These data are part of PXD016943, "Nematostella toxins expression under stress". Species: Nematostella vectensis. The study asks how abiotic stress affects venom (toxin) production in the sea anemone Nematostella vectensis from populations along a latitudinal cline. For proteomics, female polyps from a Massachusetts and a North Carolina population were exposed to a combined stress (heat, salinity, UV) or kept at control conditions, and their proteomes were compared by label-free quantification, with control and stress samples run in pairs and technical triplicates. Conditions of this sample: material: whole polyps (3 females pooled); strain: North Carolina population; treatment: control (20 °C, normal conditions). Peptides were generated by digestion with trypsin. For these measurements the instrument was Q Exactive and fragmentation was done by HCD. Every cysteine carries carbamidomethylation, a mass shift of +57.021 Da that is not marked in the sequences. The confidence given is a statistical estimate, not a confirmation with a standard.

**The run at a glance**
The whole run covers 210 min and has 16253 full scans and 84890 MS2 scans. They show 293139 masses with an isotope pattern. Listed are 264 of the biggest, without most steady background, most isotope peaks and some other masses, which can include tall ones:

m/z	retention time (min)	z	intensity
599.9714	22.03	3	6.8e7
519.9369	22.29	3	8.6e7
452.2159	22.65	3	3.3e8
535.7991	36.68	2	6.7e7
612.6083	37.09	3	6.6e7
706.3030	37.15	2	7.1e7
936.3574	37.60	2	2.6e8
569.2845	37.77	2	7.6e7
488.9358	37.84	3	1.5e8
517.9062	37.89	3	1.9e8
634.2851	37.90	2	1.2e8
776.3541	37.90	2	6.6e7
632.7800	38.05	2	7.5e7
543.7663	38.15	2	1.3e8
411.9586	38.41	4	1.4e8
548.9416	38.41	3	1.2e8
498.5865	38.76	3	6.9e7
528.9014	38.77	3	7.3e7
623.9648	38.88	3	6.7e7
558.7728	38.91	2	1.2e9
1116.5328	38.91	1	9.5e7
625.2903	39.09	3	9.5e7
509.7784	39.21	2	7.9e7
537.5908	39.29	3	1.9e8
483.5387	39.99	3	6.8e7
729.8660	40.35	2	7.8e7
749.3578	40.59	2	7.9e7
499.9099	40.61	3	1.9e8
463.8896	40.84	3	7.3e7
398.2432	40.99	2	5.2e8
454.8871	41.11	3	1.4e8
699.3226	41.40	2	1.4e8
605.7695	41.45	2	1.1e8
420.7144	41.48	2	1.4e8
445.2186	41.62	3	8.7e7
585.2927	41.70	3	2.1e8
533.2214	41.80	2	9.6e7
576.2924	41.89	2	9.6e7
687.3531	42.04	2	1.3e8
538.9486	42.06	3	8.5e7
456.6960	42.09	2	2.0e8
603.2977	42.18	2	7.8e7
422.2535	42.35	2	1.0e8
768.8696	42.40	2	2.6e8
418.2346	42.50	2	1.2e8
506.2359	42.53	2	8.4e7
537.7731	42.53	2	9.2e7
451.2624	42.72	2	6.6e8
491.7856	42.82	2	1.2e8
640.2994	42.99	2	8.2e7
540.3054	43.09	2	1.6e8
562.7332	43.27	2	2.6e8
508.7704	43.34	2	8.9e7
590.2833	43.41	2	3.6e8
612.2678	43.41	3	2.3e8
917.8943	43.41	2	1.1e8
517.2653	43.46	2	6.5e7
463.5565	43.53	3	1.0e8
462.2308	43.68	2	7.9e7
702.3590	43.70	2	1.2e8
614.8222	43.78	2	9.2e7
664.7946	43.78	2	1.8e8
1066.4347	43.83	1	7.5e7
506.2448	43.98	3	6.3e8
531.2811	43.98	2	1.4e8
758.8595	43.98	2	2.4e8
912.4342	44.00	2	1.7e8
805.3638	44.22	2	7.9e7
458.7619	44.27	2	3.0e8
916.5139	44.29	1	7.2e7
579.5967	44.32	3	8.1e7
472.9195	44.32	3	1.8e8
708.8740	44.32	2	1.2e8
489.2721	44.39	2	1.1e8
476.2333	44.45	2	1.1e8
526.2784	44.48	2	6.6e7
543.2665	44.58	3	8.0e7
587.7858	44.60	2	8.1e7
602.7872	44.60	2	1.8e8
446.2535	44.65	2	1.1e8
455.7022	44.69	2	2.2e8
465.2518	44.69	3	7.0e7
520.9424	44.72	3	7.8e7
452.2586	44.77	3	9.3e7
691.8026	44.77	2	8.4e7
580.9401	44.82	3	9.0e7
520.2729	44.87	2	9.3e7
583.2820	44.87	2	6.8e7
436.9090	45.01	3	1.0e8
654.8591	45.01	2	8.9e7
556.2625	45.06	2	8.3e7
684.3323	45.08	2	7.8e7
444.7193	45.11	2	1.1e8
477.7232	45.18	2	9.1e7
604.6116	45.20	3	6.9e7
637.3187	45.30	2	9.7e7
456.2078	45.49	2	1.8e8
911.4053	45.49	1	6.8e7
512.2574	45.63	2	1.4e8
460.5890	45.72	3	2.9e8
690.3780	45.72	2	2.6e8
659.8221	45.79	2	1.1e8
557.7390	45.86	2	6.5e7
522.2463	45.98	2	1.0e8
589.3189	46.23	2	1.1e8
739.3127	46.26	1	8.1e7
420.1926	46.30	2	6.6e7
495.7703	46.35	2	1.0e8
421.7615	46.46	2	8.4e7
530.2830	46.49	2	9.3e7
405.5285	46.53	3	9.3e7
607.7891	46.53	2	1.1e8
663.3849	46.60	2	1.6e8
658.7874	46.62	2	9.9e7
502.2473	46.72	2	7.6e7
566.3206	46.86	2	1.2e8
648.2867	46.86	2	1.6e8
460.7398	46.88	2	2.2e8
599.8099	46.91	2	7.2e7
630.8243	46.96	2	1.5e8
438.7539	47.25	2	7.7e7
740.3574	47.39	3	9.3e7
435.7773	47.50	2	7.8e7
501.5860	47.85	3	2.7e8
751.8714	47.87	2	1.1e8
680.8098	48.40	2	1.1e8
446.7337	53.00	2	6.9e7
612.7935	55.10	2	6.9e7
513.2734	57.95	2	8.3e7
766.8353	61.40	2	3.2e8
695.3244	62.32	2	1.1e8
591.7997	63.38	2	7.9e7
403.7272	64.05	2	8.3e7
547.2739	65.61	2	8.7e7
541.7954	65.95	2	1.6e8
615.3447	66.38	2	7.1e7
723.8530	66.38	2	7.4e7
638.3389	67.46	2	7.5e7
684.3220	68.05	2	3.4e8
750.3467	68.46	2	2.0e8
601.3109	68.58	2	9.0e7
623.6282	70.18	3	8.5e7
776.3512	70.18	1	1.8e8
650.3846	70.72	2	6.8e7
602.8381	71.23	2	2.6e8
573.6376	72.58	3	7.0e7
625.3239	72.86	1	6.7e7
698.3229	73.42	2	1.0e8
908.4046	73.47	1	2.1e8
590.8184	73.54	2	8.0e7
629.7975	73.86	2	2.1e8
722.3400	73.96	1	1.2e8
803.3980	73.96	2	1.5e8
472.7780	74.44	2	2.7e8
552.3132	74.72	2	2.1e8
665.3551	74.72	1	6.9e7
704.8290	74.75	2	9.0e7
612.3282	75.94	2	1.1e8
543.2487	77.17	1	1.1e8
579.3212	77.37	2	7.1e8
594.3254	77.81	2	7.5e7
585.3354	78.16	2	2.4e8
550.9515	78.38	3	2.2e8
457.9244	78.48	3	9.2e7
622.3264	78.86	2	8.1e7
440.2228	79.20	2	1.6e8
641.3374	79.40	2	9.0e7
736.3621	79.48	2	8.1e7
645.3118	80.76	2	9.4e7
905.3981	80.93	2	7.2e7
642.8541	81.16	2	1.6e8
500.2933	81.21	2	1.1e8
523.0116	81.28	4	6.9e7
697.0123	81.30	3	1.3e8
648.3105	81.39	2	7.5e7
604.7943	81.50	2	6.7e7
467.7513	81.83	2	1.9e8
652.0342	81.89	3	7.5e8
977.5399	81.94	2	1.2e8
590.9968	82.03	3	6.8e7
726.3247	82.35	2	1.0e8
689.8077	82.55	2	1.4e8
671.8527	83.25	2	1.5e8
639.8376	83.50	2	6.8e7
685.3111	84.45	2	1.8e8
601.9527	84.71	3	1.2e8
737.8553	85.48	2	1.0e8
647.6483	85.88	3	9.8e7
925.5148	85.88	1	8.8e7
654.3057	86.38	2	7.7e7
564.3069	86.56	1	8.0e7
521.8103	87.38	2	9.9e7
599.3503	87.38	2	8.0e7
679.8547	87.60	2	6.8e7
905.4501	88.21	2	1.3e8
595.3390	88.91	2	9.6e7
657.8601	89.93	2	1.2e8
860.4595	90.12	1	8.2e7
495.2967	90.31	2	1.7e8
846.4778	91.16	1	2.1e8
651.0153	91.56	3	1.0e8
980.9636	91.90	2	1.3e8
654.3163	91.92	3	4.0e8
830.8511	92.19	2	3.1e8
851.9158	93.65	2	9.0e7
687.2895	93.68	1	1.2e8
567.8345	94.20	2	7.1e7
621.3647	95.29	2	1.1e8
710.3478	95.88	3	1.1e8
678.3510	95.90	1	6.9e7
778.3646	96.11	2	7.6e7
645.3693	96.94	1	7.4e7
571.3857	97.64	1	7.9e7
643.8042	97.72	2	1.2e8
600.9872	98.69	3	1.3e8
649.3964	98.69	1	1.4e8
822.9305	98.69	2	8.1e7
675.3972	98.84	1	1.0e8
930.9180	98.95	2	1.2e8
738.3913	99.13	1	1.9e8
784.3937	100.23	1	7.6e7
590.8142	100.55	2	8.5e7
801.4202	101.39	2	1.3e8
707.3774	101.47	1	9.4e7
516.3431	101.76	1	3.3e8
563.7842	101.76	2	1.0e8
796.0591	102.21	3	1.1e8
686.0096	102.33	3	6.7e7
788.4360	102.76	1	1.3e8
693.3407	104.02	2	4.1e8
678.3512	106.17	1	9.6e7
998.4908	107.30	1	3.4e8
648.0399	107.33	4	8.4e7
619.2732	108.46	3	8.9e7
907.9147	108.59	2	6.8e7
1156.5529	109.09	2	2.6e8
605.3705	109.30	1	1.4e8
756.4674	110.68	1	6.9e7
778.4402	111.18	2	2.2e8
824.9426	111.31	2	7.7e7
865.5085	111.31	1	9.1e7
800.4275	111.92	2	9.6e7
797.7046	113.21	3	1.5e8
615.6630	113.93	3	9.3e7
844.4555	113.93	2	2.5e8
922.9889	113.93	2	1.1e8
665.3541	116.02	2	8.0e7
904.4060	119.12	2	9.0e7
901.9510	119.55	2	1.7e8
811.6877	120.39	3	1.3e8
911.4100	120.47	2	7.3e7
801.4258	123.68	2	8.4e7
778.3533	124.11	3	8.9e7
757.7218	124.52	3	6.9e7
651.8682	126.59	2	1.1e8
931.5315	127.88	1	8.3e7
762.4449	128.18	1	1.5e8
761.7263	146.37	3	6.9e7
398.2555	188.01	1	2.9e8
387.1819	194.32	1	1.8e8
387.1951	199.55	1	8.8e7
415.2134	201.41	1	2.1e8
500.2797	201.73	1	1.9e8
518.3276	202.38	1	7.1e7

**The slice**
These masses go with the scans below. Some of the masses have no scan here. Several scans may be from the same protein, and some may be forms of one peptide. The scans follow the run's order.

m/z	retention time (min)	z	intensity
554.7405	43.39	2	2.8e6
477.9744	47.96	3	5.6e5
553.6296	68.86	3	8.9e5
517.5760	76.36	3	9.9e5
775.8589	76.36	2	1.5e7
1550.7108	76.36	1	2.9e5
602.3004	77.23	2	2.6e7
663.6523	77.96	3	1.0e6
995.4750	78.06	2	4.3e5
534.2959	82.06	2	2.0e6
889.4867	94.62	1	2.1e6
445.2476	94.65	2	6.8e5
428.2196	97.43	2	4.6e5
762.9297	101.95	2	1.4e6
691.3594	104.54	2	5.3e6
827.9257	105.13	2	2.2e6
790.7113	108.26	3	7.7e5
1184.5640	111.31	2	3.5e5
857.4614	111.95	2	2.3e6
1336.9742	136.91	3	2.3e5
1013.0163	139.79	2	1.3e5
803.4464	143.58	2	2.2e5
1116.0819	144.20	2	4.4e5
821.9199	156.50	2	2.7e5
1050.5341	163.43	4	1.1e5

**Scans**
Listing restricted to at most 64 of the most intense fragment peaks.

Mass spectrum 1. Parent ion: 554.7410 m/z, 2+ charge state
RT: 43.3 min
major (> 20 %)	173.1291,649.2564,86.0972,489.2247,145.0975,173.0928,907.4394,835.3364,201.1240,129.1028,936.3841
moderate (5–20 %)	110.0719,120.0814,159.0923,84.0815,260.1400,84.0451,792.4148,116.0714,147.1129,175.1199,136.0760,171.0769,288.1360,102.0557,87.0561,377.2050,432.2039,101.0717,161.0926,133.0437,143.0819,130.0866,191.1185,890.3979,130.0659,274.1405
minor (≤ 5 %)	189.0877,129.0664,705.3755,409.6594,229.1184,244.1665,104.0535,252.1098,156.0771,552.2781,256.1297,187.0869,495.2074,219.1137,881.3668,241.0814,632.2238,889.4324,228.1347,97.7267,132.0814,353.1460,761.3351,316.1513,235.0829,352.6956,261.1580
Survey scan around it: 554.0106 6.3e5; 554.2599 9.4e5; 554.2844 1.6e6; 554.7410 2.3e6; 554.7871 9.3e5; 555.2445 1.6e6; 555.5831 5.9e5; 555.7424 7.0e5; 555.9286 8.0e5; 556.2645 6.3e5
Marked peaks:
175.1199 → y1
432.2039 → y3
489.2247 → y4
649.2564 → y5
835.3364 → y6
936.3841 → y7
173.0928 → b2
274.1405 → b3
632.2238 → y5-17
409.6594 → y6-17^2+
495.2074 → y8-18^2+
256.1297 → b3-18
145.0975 → a2
133.0437 → imm(C(cam))
159.0923 → imm(W)
Putative IDs:
1. TATWCGPCR (99%)
Source protein: Thioredoxin (NEMVEDRAFT_v1g236543, A7RQN2)

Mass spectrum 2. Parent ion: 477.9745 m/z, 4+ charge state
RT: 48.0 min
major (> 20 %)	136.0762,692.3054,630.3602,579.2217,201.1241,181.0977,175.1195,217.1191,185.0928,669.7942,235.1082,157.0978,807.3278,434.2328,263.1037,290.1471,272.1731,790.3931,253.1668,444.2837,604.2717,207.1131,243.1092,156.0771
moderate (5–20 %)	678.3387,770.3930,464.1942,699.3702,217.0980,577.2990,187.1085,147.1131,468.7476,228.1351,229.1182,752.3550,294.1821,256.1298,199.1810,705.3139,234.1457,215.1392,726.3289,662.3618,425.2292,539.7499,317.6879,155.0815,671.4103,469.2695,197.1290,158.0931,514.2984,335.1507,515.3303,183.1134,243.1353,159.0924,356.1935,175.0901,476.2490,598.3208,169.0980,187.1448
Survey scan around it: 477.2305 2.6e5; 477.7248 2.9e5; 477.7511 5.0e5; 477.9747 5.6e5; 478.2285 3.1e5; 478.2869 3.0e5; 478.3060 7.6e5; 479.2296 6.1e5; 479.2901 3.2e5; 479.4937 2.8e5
Marked peaks:
175.1195 → y1
290.1471 → y2
539.7499 → y8^2+
604.2717 → y9^2+
669.7942 → y10^2+
705.3139 → y11^2+
752.3550 → b13^2+
158.0931 → y1-17
Putative IDs:
1. EALNAAMEEEMKRDDR with an M+1 precursor (90%)
Source protein: Pyruvate dehydrogenase E1 component subunit beta (NEMVEDRAFT_v1g236978, A7S6S9)

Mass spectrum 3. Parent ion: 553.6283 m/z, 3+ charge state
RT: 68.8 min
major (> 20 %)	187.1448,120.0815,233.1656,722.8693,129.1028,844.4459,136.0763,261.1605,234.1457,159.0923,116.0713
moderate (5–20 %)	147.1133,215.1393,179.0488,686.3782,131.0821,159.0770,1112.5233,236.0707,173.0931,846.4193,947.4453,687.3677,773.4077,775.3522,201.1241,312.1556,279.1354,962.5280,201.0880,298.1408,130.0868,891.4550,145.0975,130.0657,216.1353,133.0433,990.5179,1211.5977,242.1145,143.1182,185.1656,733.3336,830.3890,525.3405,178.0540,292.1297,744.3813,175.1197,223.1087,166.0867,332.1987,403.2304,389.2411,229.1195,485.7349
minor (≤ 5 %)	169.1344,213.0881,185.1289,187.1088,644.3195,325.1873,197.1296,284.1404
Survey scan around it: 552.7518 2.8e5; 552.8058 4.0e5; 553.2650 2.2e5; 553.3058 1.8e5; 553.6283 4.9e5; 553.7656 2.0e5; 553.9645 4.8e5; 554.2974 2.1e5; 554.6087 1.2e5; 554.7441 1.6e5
Marked peaks:
147.1133 → y1
234.1457 → y2
722.8693 → y13^2+
215.1393 → b2
129.1028 → y1-18
130.0868 → y1-17
216.1353 → y2-18
197.1296 → b2-18
187.1448 → a2
298.1408 → internal PAE
Putative IDs:
1. TIAEELDRTPAEVSK (60%)
Source protein: Splicing factor 3B subunit 3 (NEMVEDRAFT_v1g238290, A7RHF3), if the peptide is right

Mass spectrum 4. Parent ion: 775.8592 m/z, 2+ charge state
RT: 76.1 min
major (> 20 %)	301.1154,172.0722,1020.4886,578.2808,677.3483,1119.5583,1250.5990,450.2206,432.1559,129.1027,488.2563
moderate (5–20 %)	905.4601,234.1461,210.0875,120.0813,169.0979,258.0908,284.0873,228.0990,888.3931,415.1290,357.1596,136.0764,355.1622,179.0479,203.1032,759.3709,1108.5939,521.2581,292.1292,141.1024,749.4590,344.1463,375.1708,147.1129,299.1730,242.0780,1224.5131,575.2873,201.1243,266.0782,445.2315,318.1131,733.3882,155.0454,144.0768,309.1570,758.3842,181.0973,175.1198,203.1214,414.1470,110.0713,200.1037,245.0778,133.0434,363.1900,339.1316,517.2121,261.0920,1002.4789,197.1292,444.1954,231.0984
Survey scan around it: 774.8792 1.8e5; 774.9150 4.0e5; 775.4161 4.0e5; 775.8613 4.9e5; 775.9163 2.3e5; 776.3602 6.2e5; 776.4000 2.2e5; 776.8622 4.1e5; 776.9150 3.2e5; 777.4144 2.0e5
Marked peaks:
147.1129 → y1
234.1461 → y2
363.1900 → y3
450.2206 → y4
521.2581 → y5
578.2808 → y6
677.3483 → y7
905.4601 → y9
1020.4886 → y10
1119.5583 → y11
1250.5990 → y12
172.0722 → b2
301.1154 → b3
432.1559 → b4
129.1027 → y1-18
1002.4789 → y10-18
155.0454 → b2-17
284.0873 → b3-17
414.1470 → b4-18
415.1290 → b4-17
144.0768 → a2
245.0778 → internal DE
261.0920 → internal EM
318.1131 → internal GEM
344.1463 → internal VDE
Putative IDs:
1. NGEMVDEVVGASESK (99%)
Source protein: Thioredoxin (NEMVEDRAFT_v1g236543, A7RQN2)

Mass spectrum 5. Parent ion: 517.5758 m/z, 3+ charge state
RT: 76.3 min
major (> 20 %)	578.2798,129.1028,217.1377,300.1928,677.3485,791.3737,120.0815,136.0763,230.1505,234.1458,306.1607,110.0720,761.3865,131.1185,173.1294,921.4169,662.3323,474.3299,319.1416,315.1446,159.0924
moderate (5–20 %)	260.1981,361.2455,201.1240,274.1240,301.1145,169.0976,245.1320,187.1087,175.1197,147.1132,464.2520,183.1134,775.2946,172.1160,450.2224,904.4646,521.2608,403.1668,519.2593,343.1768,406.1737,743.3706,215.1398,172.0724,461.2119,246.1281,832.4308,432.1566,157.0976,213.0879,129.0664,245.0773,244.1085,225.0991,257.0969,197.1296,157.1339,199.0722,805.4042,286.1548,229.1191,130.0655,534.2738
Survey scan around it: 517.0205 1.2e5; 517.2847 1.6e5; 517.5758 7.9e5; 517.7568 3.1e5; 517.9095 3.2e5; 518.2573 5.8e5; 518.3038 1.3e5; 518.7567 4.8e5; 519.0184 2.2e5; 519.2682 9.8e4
The same neutral mass as scan 4, at another charge and at about the same time. The peaks in common include that scan's b3, b4, y1, y2, y4, y5, y6 and y7.
Marked peaks:
147.1132 → y1
234.1458 → y2
450.2224 → y4
521.2608 → y5
578.2798 → y6
677.3485 → y7
172.0724 → b2
301.1145 → b3
432.1566 → b4
775.2946 → b7
129.1028 → y1-18
Putative IDs:
1. NGEMVDEVVGASESK (99%)
Source protein: Thioredoxin (NEMVEDRAFT_v1g236543, A7RQN2)

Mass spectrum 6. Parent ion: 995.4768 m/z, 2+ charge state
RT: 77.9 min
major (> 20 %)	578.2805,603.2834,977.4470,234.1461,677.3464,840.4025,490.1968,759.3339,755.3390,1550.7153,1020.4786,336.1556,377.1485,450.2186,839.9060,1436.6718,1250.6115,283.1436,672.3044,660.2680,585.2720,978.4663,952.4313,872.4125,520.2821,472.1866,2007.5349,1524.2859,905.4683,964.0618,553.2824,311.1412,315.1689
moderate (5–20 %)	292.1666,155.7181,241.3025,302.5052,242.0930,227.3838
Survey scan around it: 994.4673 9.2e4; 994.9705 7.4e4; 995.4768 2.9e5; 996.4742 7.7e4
Marked peaks:
234.1461 → y2
450.2186 → y4
578.2805 → y6
677.3464 → y7
905.4683 → y9
1020.4786 → y10
1250.6115 → y12
1436.6718 → y14
1550.7153 → y15
839.9060 → y16^2+
311.1412 → b2
553.2824 → b4
952.4313 → b8-17
283.1436 → a2
292.1666 → internal YK
315.1689 → internal VGAS
840.4025 → y16^2+ 13C
Putative IDs:
1. FYKNGEMVDEVVGASESK with an M+1 precursor (99%)
Source protein: Thioredoxin (NEMVEDRAFT_v1g236543, A7RQN2)

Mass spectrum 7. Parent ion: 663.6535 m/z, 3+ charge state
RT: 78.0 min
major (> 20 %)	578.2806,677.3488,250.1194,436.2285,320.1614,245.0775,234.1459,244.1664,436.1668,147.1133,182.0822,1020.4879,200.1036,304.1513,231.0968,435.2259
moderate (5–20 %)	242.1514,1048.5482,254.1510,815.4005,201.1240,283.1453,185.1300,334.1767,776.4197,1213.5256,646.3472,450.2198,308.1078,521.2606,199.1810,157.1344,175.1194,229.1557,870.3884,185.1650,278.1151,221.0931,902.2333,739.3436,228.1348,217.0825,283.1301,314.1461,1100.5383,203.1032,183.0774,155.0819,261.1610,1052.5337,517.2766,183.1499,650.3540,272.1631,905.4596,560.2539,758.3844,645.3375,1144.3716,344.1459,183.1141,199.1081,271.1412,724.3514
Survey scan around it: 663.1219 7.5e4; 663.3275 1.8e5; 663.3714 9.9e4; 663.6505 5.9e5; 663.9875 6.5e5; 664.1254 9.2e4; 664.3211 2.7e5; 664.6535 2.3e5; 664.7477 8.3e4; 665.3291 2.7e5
Relative to scan 5, this peptide measures about 438.23 Da heavier. Shared peaks include that scan's y1, y2, y4, y5, y6 and y7. Moved by the same mass: that scan's b3 to 739.3436 (b6 here), b4 to 870.3884 (b7 here), b7 to 1213.5256 (b10 here).
Marked peaks:
147.1133 → y1
234.1459 → y2
450.2198 → y4
521.2606 → y5
578.2806 → y6
677.3488 → y7
776.4197 → y8
905.4596 → y9
1020.4879 → y10
739.3436 → b6
870.3884 → b7
1213.5256 → b10
283.1453 → a2
228.1348 → internal VGA
344.1459 → internal VDE
Putative IDs:
1. FYKNGEMVDEVVGASESK (99%)
Source protein: Thioredoxin (NEMVEDRAFT_v1g236543, A7RQN2)

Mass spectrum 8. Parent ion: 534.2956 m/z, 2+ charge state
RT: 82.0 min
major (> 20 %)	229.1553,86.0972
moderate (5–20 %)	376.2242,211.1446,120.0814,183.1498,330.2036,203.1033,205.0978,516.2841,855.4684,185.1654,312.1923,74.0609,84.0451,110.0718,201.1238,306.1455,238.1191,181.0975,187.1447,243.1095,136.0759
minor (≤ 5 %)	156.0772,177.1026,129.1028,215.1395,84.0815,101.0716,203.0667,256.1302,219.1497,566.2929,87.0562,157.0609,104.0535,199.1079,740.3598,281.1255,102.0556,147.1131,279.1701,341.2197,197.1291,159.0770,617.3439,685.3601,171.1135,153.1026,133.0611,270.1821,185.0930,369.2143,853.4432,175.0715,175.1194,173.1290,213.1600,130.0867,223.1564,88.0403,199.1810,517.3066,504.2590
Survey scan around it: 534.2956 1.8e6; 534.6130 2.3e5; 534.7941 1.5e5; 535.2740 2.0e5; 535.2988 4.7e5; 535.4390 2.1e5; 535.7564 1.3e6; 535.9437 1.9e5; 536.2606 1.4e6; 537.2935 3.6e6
Marked peaks:
156.0772 → y1
566.2929 → y5
740.3598 → y7
853.4432 → y8
215.1395 → b2
197.1291 → b2-18
187.1447 → a2
74.0609 → imm(T)
84.0451 → imm(E-18)
86.0972 → imm(L/I)
102.0556 → imm(E)
110.0718 → imm(H)
Putative IDs:
1. LTISSPLEAH (35%)
Source protein: Splicing factor 3B subunit 3 (NEMVEDRAFT_v1g238290, A7RHF3), if the peptide is right

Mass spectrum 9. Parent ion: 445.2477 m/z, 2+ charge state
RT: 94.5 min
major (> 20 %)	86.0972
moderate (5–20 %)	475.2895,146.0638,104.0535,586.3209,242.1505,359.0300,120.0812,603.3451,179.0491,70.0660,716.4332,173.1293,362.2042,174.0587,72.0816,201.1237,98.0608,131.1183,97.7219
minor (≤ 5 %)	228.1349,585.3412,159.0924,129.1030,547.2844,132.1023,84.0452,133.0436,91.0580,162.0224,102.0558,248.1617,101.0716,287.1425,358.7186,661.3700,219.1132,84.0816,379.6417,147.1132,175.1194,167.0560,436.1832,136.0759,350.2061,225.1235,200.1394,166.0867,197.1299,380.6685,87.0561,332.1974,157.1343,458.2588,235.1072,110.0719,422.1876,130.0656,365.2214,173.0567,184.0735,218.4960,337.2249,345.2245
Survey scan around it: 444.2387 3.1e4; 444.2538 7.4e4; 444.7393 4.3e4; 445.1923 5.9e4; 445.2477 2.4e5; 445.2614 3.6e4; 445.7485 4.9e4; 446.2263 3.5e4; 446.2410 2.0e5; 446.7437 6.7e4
Marked peaks:
147.1132 → y1
248.1617 → y2
362.2042 → y3
475.2895 → y4
603.3451 → y5
716.4332 → y6
358.7186 → y6^2+
174.0587 → b1
287.1425 → b2
129.1030 → y1-18
458.2588 → y4-17
585.3412 → y5-18
586.3209 → y5-17
350.2061 → y6-17^2+
146.0638 → a1
200.1394 → internal LN-28
228.1349 → internal LN
242.1505 → internal LQ
84.0452 → imm(Q-17)
84.0816 → imm(K-17)
86.0972 → imm(L/I)
87.0561 → imm(N)
101.0716 → imm(Q)
104.0535 → imm(M)
Putative IDs:
1. (ac)-MLQLNTK (99%)
Source protein: Thioredoxin (NEMVEDRAFT_v1g236543, A7RQN2)

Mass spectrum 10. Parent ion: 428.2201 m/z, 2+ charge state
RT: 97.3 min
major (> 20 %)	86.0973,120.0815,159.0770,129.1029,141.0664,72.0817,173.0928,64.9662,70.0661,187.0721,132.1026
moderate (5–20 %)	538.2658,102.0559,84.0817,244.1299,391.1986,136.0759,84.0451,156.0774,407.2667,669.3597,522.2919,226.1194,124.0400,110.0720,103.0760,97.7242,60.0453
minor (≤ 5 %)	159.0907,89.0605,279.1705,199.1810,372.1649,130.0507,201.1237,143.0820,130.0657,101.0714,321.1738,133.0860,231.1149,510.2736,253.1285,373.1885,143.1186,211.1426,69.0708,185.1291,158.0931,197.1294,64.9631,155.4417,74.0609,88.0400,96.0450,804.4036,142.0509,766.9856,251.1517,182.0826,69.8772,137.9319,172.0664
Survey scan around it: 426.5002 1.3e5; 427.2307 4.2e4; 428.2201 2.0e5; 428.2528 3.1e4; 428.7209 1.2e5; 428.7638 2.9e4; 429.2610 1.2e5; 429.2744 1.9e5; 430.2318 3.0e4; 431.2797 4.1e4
Marked peaks:
132.1026 → y1
279.1705 → y2
407.2667 → y3
522.2919 → y4
669.3597 → y5
187.0721 → b2
391.1986 → y6-17^2+
159.0770 → a2
244.1299 → internal DK
538.2658 → internal FDKF
84.0451 → imm(E-18)
84.0817 → imm(K-17)
86.0973 → imm(L/I)
88.0400 → imm(D)
102.0559 → imm(E)
120.0815 → imm(F)
Putative IDs:
1. GEFDKFL (70%)
Source protein: Thioredoxin (NEMVEDRAFT_v1g236543, A7RQN2), if the peptide is right

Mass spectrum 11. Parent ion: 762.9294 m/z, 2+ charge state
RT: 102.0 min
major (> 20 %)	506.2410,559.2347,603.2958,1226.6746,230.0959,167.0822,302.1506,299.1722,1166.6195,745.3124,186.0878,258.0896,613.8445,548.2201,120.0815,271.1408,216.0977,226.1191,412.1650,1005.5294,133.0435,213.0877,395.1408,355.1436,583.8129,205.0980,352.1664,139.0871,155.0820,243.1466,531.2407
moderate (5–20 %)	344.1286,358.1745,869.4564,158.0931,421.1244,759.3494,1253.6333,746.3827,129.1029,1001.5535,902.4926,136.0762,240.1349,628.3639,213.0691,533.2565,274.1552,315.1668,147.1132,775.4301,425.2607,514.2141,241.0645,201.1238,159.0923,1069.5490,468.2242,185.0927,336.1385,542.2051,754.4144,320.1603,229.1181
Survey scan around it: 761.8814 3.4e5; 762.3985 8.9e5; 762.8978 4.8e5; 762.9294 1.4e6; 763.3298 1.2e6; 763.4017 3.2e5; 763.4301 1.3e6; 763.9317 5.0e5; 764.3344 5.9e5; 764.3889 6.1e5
Marked peaks:
147.1132 → y1
902.4926 → y8
1001.5535 → y9
1226.6746 → y11
613.8445 → y11^2+
186.0878 → b2
299.1722 → b3
129.1029 → y1-18
158.0931 → a2
754.4144 → precursor-17^2+
Putative IDs:
1. NALPQVENIVNSVK (90%)
Source protein: Pyruvate dehydrogenase E1 component subunit beta (NEMVEDRAFT_v1g236978, A7S6S9)

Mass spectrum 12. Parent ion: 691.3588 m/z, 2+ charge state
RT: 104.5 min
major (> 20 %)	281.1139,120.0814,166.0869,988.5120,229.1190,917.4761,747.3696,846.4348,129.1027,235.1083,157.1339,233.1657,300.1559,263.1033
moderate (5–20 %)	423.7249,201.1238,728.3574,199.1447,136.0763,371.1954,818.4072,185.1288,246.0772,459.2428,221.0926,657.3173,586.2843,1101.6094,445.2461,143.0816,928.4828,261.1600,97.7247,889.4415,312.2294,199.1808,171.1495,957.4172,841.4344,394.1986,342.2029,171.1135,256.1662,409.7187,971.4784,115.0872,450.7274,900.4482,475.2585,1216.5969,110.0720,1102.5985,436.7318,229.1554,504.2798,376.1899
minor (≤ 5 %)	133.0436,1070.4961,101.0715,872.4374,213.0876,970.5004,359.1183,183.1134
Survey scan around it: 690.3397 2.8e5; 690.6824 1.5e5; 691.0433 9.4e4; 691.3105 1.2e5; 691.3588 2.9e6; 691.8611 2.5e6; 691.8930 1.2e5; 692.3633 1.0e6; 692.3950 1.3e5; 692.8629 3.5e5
Marked peaks:
166.0869 → y1
281.1139 → y2
394.1986 → y3
261.1600 → b2
504.2798 → b4
747.3696 → b6
846.4348 → b7
423.7249 → b7^2+
917.4761 → b8
459.2428 → b8^2+
988.5120 → b9
1101.6094 → b10
263.1033 → y2-18
376.1899 → y3-18
900.4482 → b8-17
450.7274 → b8-17^2+
970.5004 → b9-18
971.4784 → b9-17
233.1657 → a2
115.0872 → internal AA-28
143.0816 → internal AA
157.1339 → internal AI-28
171.1135 → internal VA
185.1288 → internal AI
201.1238 → internal EV-28
229.1190 → internal EV
256.1662 → internal AAI
300.1559 → internal EVA
359.1183 → internal DNE
371.1954 → internal EVAA
120.0814 → imm(F)
Putative IDs:
1. FLKDNEVAAIDF (99%)
Source protein: Thioredoxin (NEMVEDRAFT_v1g236543, A7RQN2)

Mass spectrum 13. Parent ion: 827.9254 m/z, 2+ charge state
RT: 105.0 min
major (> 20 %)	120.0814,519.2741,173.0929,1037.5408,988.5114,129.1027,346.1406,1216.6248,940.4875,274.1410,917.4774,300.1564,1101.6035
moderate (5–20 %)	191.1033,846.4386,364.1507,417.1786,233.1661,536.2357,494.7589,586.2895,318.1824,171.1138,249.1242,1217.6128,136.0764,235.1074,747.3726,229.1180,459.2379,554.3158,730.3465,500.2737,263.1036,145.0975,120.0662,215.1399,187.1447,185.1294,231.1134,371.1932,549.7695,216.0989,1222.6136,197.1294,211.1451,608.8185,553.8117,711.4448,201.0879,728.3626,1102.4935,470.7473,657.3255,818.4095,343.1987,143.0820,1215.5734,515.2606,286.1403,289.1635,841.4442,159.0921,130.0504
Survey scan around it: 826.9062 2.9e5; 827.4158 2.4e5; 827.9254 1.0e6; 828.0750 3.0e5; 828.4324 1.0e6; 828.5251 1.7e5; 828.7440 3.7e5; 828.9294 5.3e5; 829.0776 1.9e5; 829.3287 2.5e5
Against scan 12, the neutral mass is about 273.13 Da heavier. Recurring here: that scan's b6, b7, b8, b8^2+, b9 and b10.
Marked peaks:
120.0662 → y1
191.1033 → y2
747.3726 → b6
846.4386 → b7
917.4774 → b8
459.2379 → b8^2+
988.5114 → b9
494.7589 → b9^2+
1101.6035 → b10
1216.6248 → b11
608.8185 → b11^2+
173.0929 → y2-18
274.1410 → y3-18
536.2357 → y5-18
730.3465 → b6-17
233.1661 → a2
300.1564 → internal EVA
346.1406 → internal DFT-18
364.1507 → internal DFT
371.1932 → internal EVAA
120.0814 → imm(F)
Putative IDs:
1. FLKDNEVAAIDFTAT (99%)
Source protein: Thioredoxin (NEMVEDRAFT_v1g236543, A7RQN2)

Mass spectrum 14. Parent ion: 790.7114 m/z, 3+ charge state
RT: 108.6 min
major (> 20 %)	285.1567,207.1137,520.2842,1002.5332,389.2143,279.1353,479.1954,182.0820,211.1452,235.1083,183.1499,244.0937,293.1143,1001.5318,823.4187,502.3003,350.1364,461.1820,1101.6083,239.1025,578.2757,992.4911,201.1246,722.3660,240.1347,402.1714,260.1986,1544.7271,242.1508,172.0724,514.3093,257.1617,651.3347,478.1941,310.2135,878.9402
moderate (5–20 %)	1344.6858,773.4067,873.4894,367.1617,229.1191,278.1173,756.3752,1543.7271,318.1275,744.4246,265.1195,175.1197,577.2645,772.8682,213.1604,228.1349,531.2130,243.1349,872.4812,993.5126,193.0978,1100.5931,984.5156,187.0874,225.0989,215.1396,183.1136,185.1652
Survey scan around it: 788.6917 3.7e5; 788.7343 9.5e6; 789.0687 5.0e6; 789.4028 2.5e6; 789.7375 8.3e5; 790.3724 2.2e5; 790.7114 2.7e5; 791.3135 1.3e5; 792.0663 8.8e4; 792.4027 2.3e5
Marked peaks:
175.1197 → y1
520.2842 → y4
651.3347 → y5
722.3660 → y6
823.4187 → y7
993.5126 → y9
Putative IDs:
1. VDVDVNSETAESEGITAMPTFR with an M+2 precursor (85%)
Source protein: Thioredoxin (NEMVEDRAFT_v1g236543, A7RQN2)

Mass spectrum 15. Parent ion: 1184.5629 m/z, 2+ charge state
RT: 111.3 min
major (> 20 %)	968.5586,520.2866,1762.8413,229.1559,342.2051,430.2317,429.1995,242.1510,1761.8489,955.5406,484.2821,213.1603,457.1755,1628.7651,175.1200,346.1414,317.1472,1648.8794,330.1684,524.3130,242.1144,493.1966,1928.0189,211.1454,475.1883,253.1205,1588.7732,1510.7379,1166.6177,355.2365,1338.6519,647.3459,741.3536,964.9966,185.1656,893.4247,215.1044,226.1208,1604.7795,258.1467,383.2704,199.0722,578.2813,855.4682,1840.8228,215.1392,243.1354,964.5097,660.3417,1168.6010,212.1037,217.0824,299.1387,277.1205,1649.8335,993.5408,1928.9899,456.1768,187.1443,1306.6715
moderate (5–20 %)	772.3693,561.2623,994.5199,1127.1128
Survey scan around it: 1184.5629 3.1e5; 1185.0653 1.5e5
Marked peaks:
175.1200 → y1
520.2866 → y4
993.5408 → y9
1338.6519 → y12
1510.7379 → y14
1840.8228 → y17
215.1044 → b2
429.1995 → b4
1628.7651 → b16-18
Putative IDs:
1. VDVDVNSETAESEGITAMPTFR (85%)
Source protein: Thioredoxin (NEMVEDRAFT_v1g236543, A7RQN2)

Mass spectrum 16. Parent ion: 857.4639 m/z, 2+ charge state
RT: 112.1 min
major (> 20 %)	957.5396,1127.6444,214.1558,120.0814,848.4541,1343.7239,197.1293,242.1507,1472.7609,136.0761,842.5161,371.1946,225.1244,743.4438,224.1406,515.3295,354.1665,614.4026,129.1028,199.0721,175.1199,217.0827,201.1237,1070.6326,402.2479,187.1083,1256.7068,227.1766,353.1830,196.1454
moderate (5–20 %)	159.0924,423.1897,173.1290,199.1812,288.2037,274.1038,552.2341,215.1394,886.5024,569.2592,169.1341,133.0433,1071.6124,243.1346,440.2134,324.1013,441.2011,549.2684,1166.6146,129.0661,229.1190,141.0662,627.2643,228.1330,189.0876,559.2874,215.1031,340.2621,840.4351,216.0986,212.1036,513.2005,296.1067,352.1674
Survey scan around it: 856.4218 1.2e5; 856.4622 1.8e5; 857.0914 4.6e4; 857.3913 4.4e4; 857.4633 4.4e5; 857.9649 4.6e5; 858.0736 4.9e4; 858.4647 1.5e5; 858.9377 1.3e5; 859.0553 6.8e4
Marked peaks:
175.1199 → y1
288.2037 → y2
402.2479 → y3
515.3295 → y4
614.4026 → y5
743.4438 → y6
842.5161 → y7
957.5396 → y8
1070.6326 → y9
1127.6444 → y10
1256.7068 → y11
1343.7239 → y12
1472.7609 → y13
242.1507 → b2
371.1946 → b3
224.1406 → b2-18
225.1244 → b2-17
353.1830 → b3-18
354.1665 → b3-17
440.2134 → b4-18
441.2011 → b4-17
569.2592 → b5-18
627.2643 → b6-17
214.1558 → a2
848.4541 → precursor-18^2+
187.1083 → internal DV-28
189.0876 → internal ES-28
199.0721 → internal ES-18
201.1237 → internal ID-28
215.1031 → internal DV
215.1394 → internal LE-28
217.0827 → internal ES
228.1330 → internal LN
229.1190 → internal ID
243.1346 → internal LE
274.1038 → internal SEG
Putative IDs:
1. QLESEGIDVEVLNLR (99%)
Source protein: Pyruvate dehydrogenase E1 component subunit beta (NEMVEDRAFT_v1g236978, A7S6S9)

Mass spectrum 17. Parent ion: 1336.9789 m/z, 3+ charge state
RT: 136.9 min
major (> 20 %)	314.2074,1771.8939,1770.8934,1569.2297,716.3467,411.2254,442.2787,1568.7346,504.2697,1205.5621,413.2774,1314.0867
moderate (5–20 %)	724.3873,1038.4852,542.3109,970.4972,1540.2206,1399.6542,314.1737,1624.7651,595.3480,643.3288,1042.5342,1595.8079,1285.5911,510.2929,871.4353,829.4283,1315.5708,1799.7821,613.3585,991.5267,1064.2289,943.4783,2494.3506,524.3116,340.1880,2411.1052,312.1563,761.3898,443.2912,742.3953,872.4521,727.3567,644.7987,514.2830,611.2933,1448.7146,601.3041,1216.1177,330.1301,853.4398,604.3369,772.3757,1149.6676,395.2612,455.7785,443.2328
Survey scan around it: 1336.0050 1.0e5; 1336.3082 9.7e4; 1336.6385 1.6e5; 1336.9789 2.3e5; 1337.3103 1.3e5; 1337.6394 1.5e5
Marked peaks: none
Putative IDs: not identified

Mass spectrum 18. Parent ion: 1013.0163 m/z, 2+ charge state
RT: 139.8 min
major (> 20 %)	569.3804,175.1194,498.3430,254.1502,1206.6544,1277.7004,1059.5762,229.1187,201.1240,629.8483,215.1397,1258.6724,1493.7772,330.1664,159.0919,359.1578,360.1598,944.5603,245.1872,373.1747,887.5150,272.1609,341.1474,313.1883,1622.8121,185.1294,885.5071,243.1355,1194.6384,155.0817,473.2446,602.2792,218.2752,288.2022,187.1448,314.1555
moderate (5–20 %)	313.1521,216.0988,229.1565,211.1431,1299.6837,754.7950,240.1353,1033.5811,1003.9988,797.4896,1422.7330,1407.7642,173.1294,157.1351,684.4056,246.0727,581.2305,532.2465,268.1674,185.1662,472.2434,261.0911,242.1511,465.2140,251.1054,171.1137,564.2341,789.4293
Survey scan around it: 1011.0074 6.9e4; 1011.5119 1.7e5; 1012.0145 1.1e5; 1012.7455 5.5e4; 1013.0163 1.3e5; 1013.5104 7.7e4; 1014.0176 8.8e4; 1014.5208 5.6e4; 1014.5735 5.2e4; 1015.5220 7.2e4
Marked peaks:
175.1194 → y1
288.2022 → y2
498.3430 → y4
569.3804 → y5
684.4056 → y6
797.4896 → y7
944.5603 → y8
1059.5762 → y9
1206.6544 → y10
1277.7004 → y11
1493.7772 → y13
1622.8121 → y14
272.1609 → b3
532.2465 → b5
155.0817 → b2-18
254.1502 → b3-18
1003.9988 → precursor-18^2+
173.1294 → internal TV-28
201.1240 → internal TV
211.1431 → internal PI
229.1187 → internal LD
261.0911 → internal ME
360.1598 → internal VME
Putative IDs:
1. ATVMESEAFDFLDAPIIR (99%)
Source protein: Pyruvate dehydrogenase E1 component subunit beta (NEMVEDRAFT_v1g236978, A7S6S9)

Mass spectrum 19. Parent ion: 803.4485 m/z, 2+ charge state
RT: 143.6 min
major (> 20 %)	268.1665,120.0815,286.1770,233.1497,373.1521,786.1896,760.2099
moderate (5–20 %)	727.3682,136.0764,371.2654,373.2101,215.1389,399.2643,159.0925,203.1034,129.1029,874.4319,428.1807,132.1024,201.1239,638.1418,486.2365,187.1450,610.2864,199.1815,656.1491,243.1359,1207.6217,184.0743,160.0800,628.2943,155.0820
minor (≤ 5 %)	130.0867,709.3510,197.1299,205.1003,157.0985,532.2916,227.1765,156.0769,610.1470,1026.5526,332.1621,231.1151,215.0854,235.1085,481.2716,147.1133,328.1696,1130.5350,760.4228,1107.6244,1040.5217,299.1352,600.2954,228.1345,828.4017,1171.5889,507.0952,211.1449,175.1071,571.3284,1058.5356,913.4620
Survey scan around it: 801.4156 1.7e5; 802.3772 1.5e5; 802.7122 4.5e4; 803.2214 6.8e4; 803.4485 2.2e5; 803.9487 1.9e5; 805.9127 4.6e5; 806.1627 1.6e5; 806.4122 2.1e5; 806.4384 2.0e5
Marked peaks:
132.1024 → y1
233.1497 → y2
481.2716 → y4
1207.6217 → y12
286.1770 → b3
399.2643 → b4
913.4620 → b10
1026.5526 → b11
215.1389 → y2-18
155.0820 → b2-18
268.1665 → b3-18
1107.6244 → b12-18
371.2654 → a4
175.1071 → internal TT-28
199.1815 → internal LI-28
201.1239 → internal SL
203.1034 → internal TT
211.1449 → internal IP
227.1765 → internal LI
299.1352 → internal PGGS
428.1807 → internal PGGSE
120.0815 → imm(F)
Putative IDs:
1. ATLIPGGSESLVFTTL (85%)
Source protein: Splicing factor 3B subunit 3 (NEMVEDRAFT_v1g238290, A7RHF3)

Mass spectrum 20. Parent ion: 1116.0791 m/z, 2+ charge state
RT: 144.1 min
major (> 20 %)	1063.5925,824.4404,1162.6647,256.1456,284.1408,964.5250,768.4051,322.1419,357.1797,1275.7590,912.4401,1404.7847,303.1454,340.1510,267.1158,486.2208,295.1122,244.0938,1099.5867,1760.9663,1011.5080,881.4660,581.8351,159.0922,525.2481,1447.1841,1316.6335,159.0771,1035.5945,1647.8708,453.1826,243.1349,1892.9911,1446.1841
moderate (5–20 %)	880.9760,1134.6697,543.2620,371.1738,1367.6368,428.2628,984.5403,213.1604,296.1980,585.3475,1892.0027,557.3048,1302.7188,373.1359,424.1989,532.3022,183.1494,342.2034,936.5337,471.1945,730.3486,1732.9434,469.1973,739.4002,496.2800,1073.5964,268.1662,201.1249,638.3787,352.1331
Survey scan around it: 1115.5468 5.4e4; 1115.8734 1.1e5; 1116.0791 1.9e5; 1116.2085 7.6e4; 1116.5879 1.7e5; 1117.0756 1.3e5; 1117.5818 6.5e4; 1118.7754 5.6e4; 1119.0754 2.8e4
Marked peaks:
340.1510 → y3
471.1945 → y4
159.0771 → b2
428.2628 → b4
557.3048 → b5
768.4051 → b7
964.5250 → b9
1063.5925 → b10
532.3022 → b10^2+
1162.6647 → b11
581.8351 → b11^2+
1275.7590 → b12
638.3787 → b12^2+
1404.7847 → b13
1647.8708 → b15
824.4404 → b15^2+
1760.9663 → b16
880.9760 → b16^2+
1892.0027 → b17
322.1419 → y3-18
453.1826 → y4-18
936.5337 → a9
1035.5945 → a10
1134.6697 → a11
213.1604 → internal VL
243.1349 → internal LE
244.0938 → internal EN
267.1158 → internal MY-28
295.1122 → internal MY
296.1980 → internal PVV
342.2034 → internal VLE
352.1331 → internal MYG
357.1797 → internal LEN
373.1359 → internal ENE
486.2208 → internal LENE
1892.9911 → b17 13C
Putative IDs:
1. SAIREPNPVVVLENELMYGT (99%)
Source protein: Pyruvate dehydrogenase E1 component subunit beta (NEMVEDRAFT_v1g236978, A7S6S9)

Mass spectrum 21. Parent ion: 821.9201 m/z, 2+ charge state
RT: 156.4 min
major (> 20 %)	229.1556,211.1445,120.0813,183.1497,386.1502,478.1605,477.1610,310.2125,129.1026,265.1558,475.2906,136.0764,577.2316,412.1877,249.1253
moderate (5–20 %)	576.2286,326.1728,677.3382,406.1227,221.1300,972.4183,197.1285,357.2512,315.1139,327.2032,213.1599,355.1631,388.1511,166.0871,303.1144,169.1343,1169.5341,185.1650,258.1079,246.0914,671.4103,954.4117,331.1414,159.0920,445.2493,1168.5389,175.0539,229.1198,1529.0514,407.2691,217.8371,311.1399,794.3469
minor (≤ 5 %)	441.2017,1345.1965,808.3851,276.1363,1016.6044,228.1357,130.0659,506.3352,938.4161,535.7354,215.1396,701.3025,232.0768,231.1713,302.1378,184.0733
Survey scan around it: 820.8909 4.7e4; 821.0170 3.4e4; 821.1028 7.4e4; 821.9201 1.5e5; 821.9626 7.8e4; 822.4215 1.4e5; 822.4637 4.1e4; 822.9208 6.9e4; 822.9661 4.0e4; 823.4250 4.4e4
Marked peaks:
166.0871 → y1
265.1558 → y2
475.2906 → y4
671.4103 → y6
249.1253 → b2
412.1877 → b3
701.3025 → b6
972.4183 → b9
1168.5389 → b11
954.4117 → b9-18
221.1300 → a2
310.2125 → internal VPI
407.2691 → internal PVPI
506.3352 → internal PVPIV
120.0813 → imm(F)
136.0764 → imm(Y)
1169.5341 → b11 13C
Putative IDs:
1. TFYMSAGDVPVPIVF (99%)
Source protein: Pyruvate dehydrogenase E1 component subunit beta (NEMVEDRAFT_v1g236978, A7S6S9)

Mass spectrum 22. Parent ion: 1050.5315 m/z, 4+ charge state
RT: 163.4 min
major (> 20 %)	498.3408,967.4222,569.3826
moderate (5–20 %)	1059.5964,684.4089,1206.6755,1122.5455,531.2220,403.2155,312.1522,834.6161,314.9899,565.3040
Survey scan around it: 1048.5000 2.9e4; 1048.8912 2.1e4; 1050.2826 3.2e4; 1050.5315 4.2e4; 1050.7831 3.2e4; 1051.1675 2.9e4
Marked peaks:
498.3408 → y4
569.3826 → y5
684.4089 → y6
1059.5964 → y9
1206.6755 → y10
565.3040 → b5
1122.5455 → b22^2+
Putative IDs:
1. TNHLVTVEGGWPHFGVGAEIAATVMESEAFDFLDAPIIR with an M+2 precursor (50%)
2. TN(deam)HLVTVEGGWPHFGVGAEIAATVMESEAFDFLDAPIIR with an M+1 precursor (5%)
Source protein: Pyruvate dehydrogenase E1 component subunit beta (NEMVEDRAFT_v1g236978, A7S6S9), if the peptide is right

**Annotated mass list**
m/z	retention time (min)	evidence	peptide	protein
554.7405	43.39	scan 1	TATWCGPCR	Thioredoxin (A7RQN2)
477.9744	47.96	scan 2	EALNAAMEEEMKRDDR with an M+1 precursor	Pyruvate dehydrogenase E1 component subunit beta (A7S6S9)
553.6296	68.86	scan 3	TIAEELDRTPAEVSK (uncertain)	Splicing factor 3B subunit 3 (A7RHF3), if the peptide is right
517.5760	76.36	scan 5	NGEMVDEVVGASESK	Thioredoxin (A7RQN2)
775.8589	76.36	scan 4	NGEMVDEVVGASESK	Thioredoxin (A7RQN2)
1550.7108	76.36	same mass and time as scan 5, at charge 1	NGEMVDEVVGASESK	Thioredoxin (A7RQN2)
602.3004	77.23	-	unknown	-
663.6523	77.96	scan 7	FYKNGEMVDEVVGASESK	Thioredoxin (A7RQN2)
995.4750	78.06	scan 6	FYKNGEMVDEVVGASESK with an M+1 precursor	Thioredoxin (A7RQN2)
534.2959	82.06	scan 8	LTISSPLEAH (only a guess)	Splicing factor 3B subunit 3 (A7RHF3), if the peptide is right
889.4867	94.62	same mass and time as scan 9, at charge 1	(ac)-MLQLNTK	Thioredoxin (A7RQN2)
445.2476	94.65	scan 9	(ac)-MLQLNTK	Thioredoxin (A7RQN2)
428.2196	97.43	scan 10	GEFDKFL (uncertain)	Thioredoxin (A7RQN2), if the peptide is right
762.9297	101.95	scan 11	NALPQVENIVNSVK	Pyruvate dehydrogenase E1 component subunit beta (A7S6S9)
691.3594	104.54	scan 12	FLKDNEVAAIDF	Thioredoxin (A7RQN2)
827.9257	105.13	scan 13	FLKDNEVAAIDFTAT	Thioredoxin (A7RQN2)
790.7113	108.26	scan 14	VDVDVNSETAESEGITAMPTFR with an M+2 precursor	Thioredoxin (A7RQN2)
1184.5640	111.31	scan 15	VDVDVNSETAESEGITAMPTFR	Thioredoxin (A7RQN2)
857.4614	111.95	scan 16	QLESEGIDVEVLNLR	Pyruvate dehydrogenase E1 component subunit beta (A7S6S9)
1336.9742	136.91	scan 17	unknown	-
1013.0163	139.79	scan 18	ATVMESEAFDFLDAPIIR	Pyruvate dehydrogenase E1 component subunit beta (A7S6S9)
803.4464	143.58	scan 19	ATLIPGGSESLVFTTL	Splicing factor 3B subunit 3 (A7RHF3)
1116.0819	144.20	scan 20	SAIREPNPVVVLENELMYGT	Pyruvate dehydrogenase E1 component subunit beta (A7S6S9)
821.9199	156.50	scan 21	TFYMSAGDVPVPIVF	Pyruvate dehydrogenase E1 component subunit beta (A7S6S9)
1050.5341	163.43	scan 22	TNHLVTVEGGWPHFGVGAEIAATVMESEAFDFLDAPIIR with an M+2 precursor (uncertain)	Pyruvate dehydrogenase E1 component subunit beta (A7S6S9), if the peptide is right

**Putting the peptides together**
- Scans 1, 4, 5, 6, 7, 9, 12, 13, 14 and 15: 7 peptides of Thioredoxin (NEMVEDRAFT_v1g236543, A7RQN2). These scans cover residues 1-7, 13-33 and 54-93 of its 103 residues. Scan 10 may belong here too.
- Scans 2, 11, 16, 18, 20 and 21: 6 peptides of Pyruvate dehydrogenase E1 component subunit beta (NEMVEDRAFT_v1g236978, A7S6S9). These scans cover residues 41-56, 134-148, 193-212, 259-273, 311-328 and 345-358 of its 364 residues. Scan 22 may belong here too.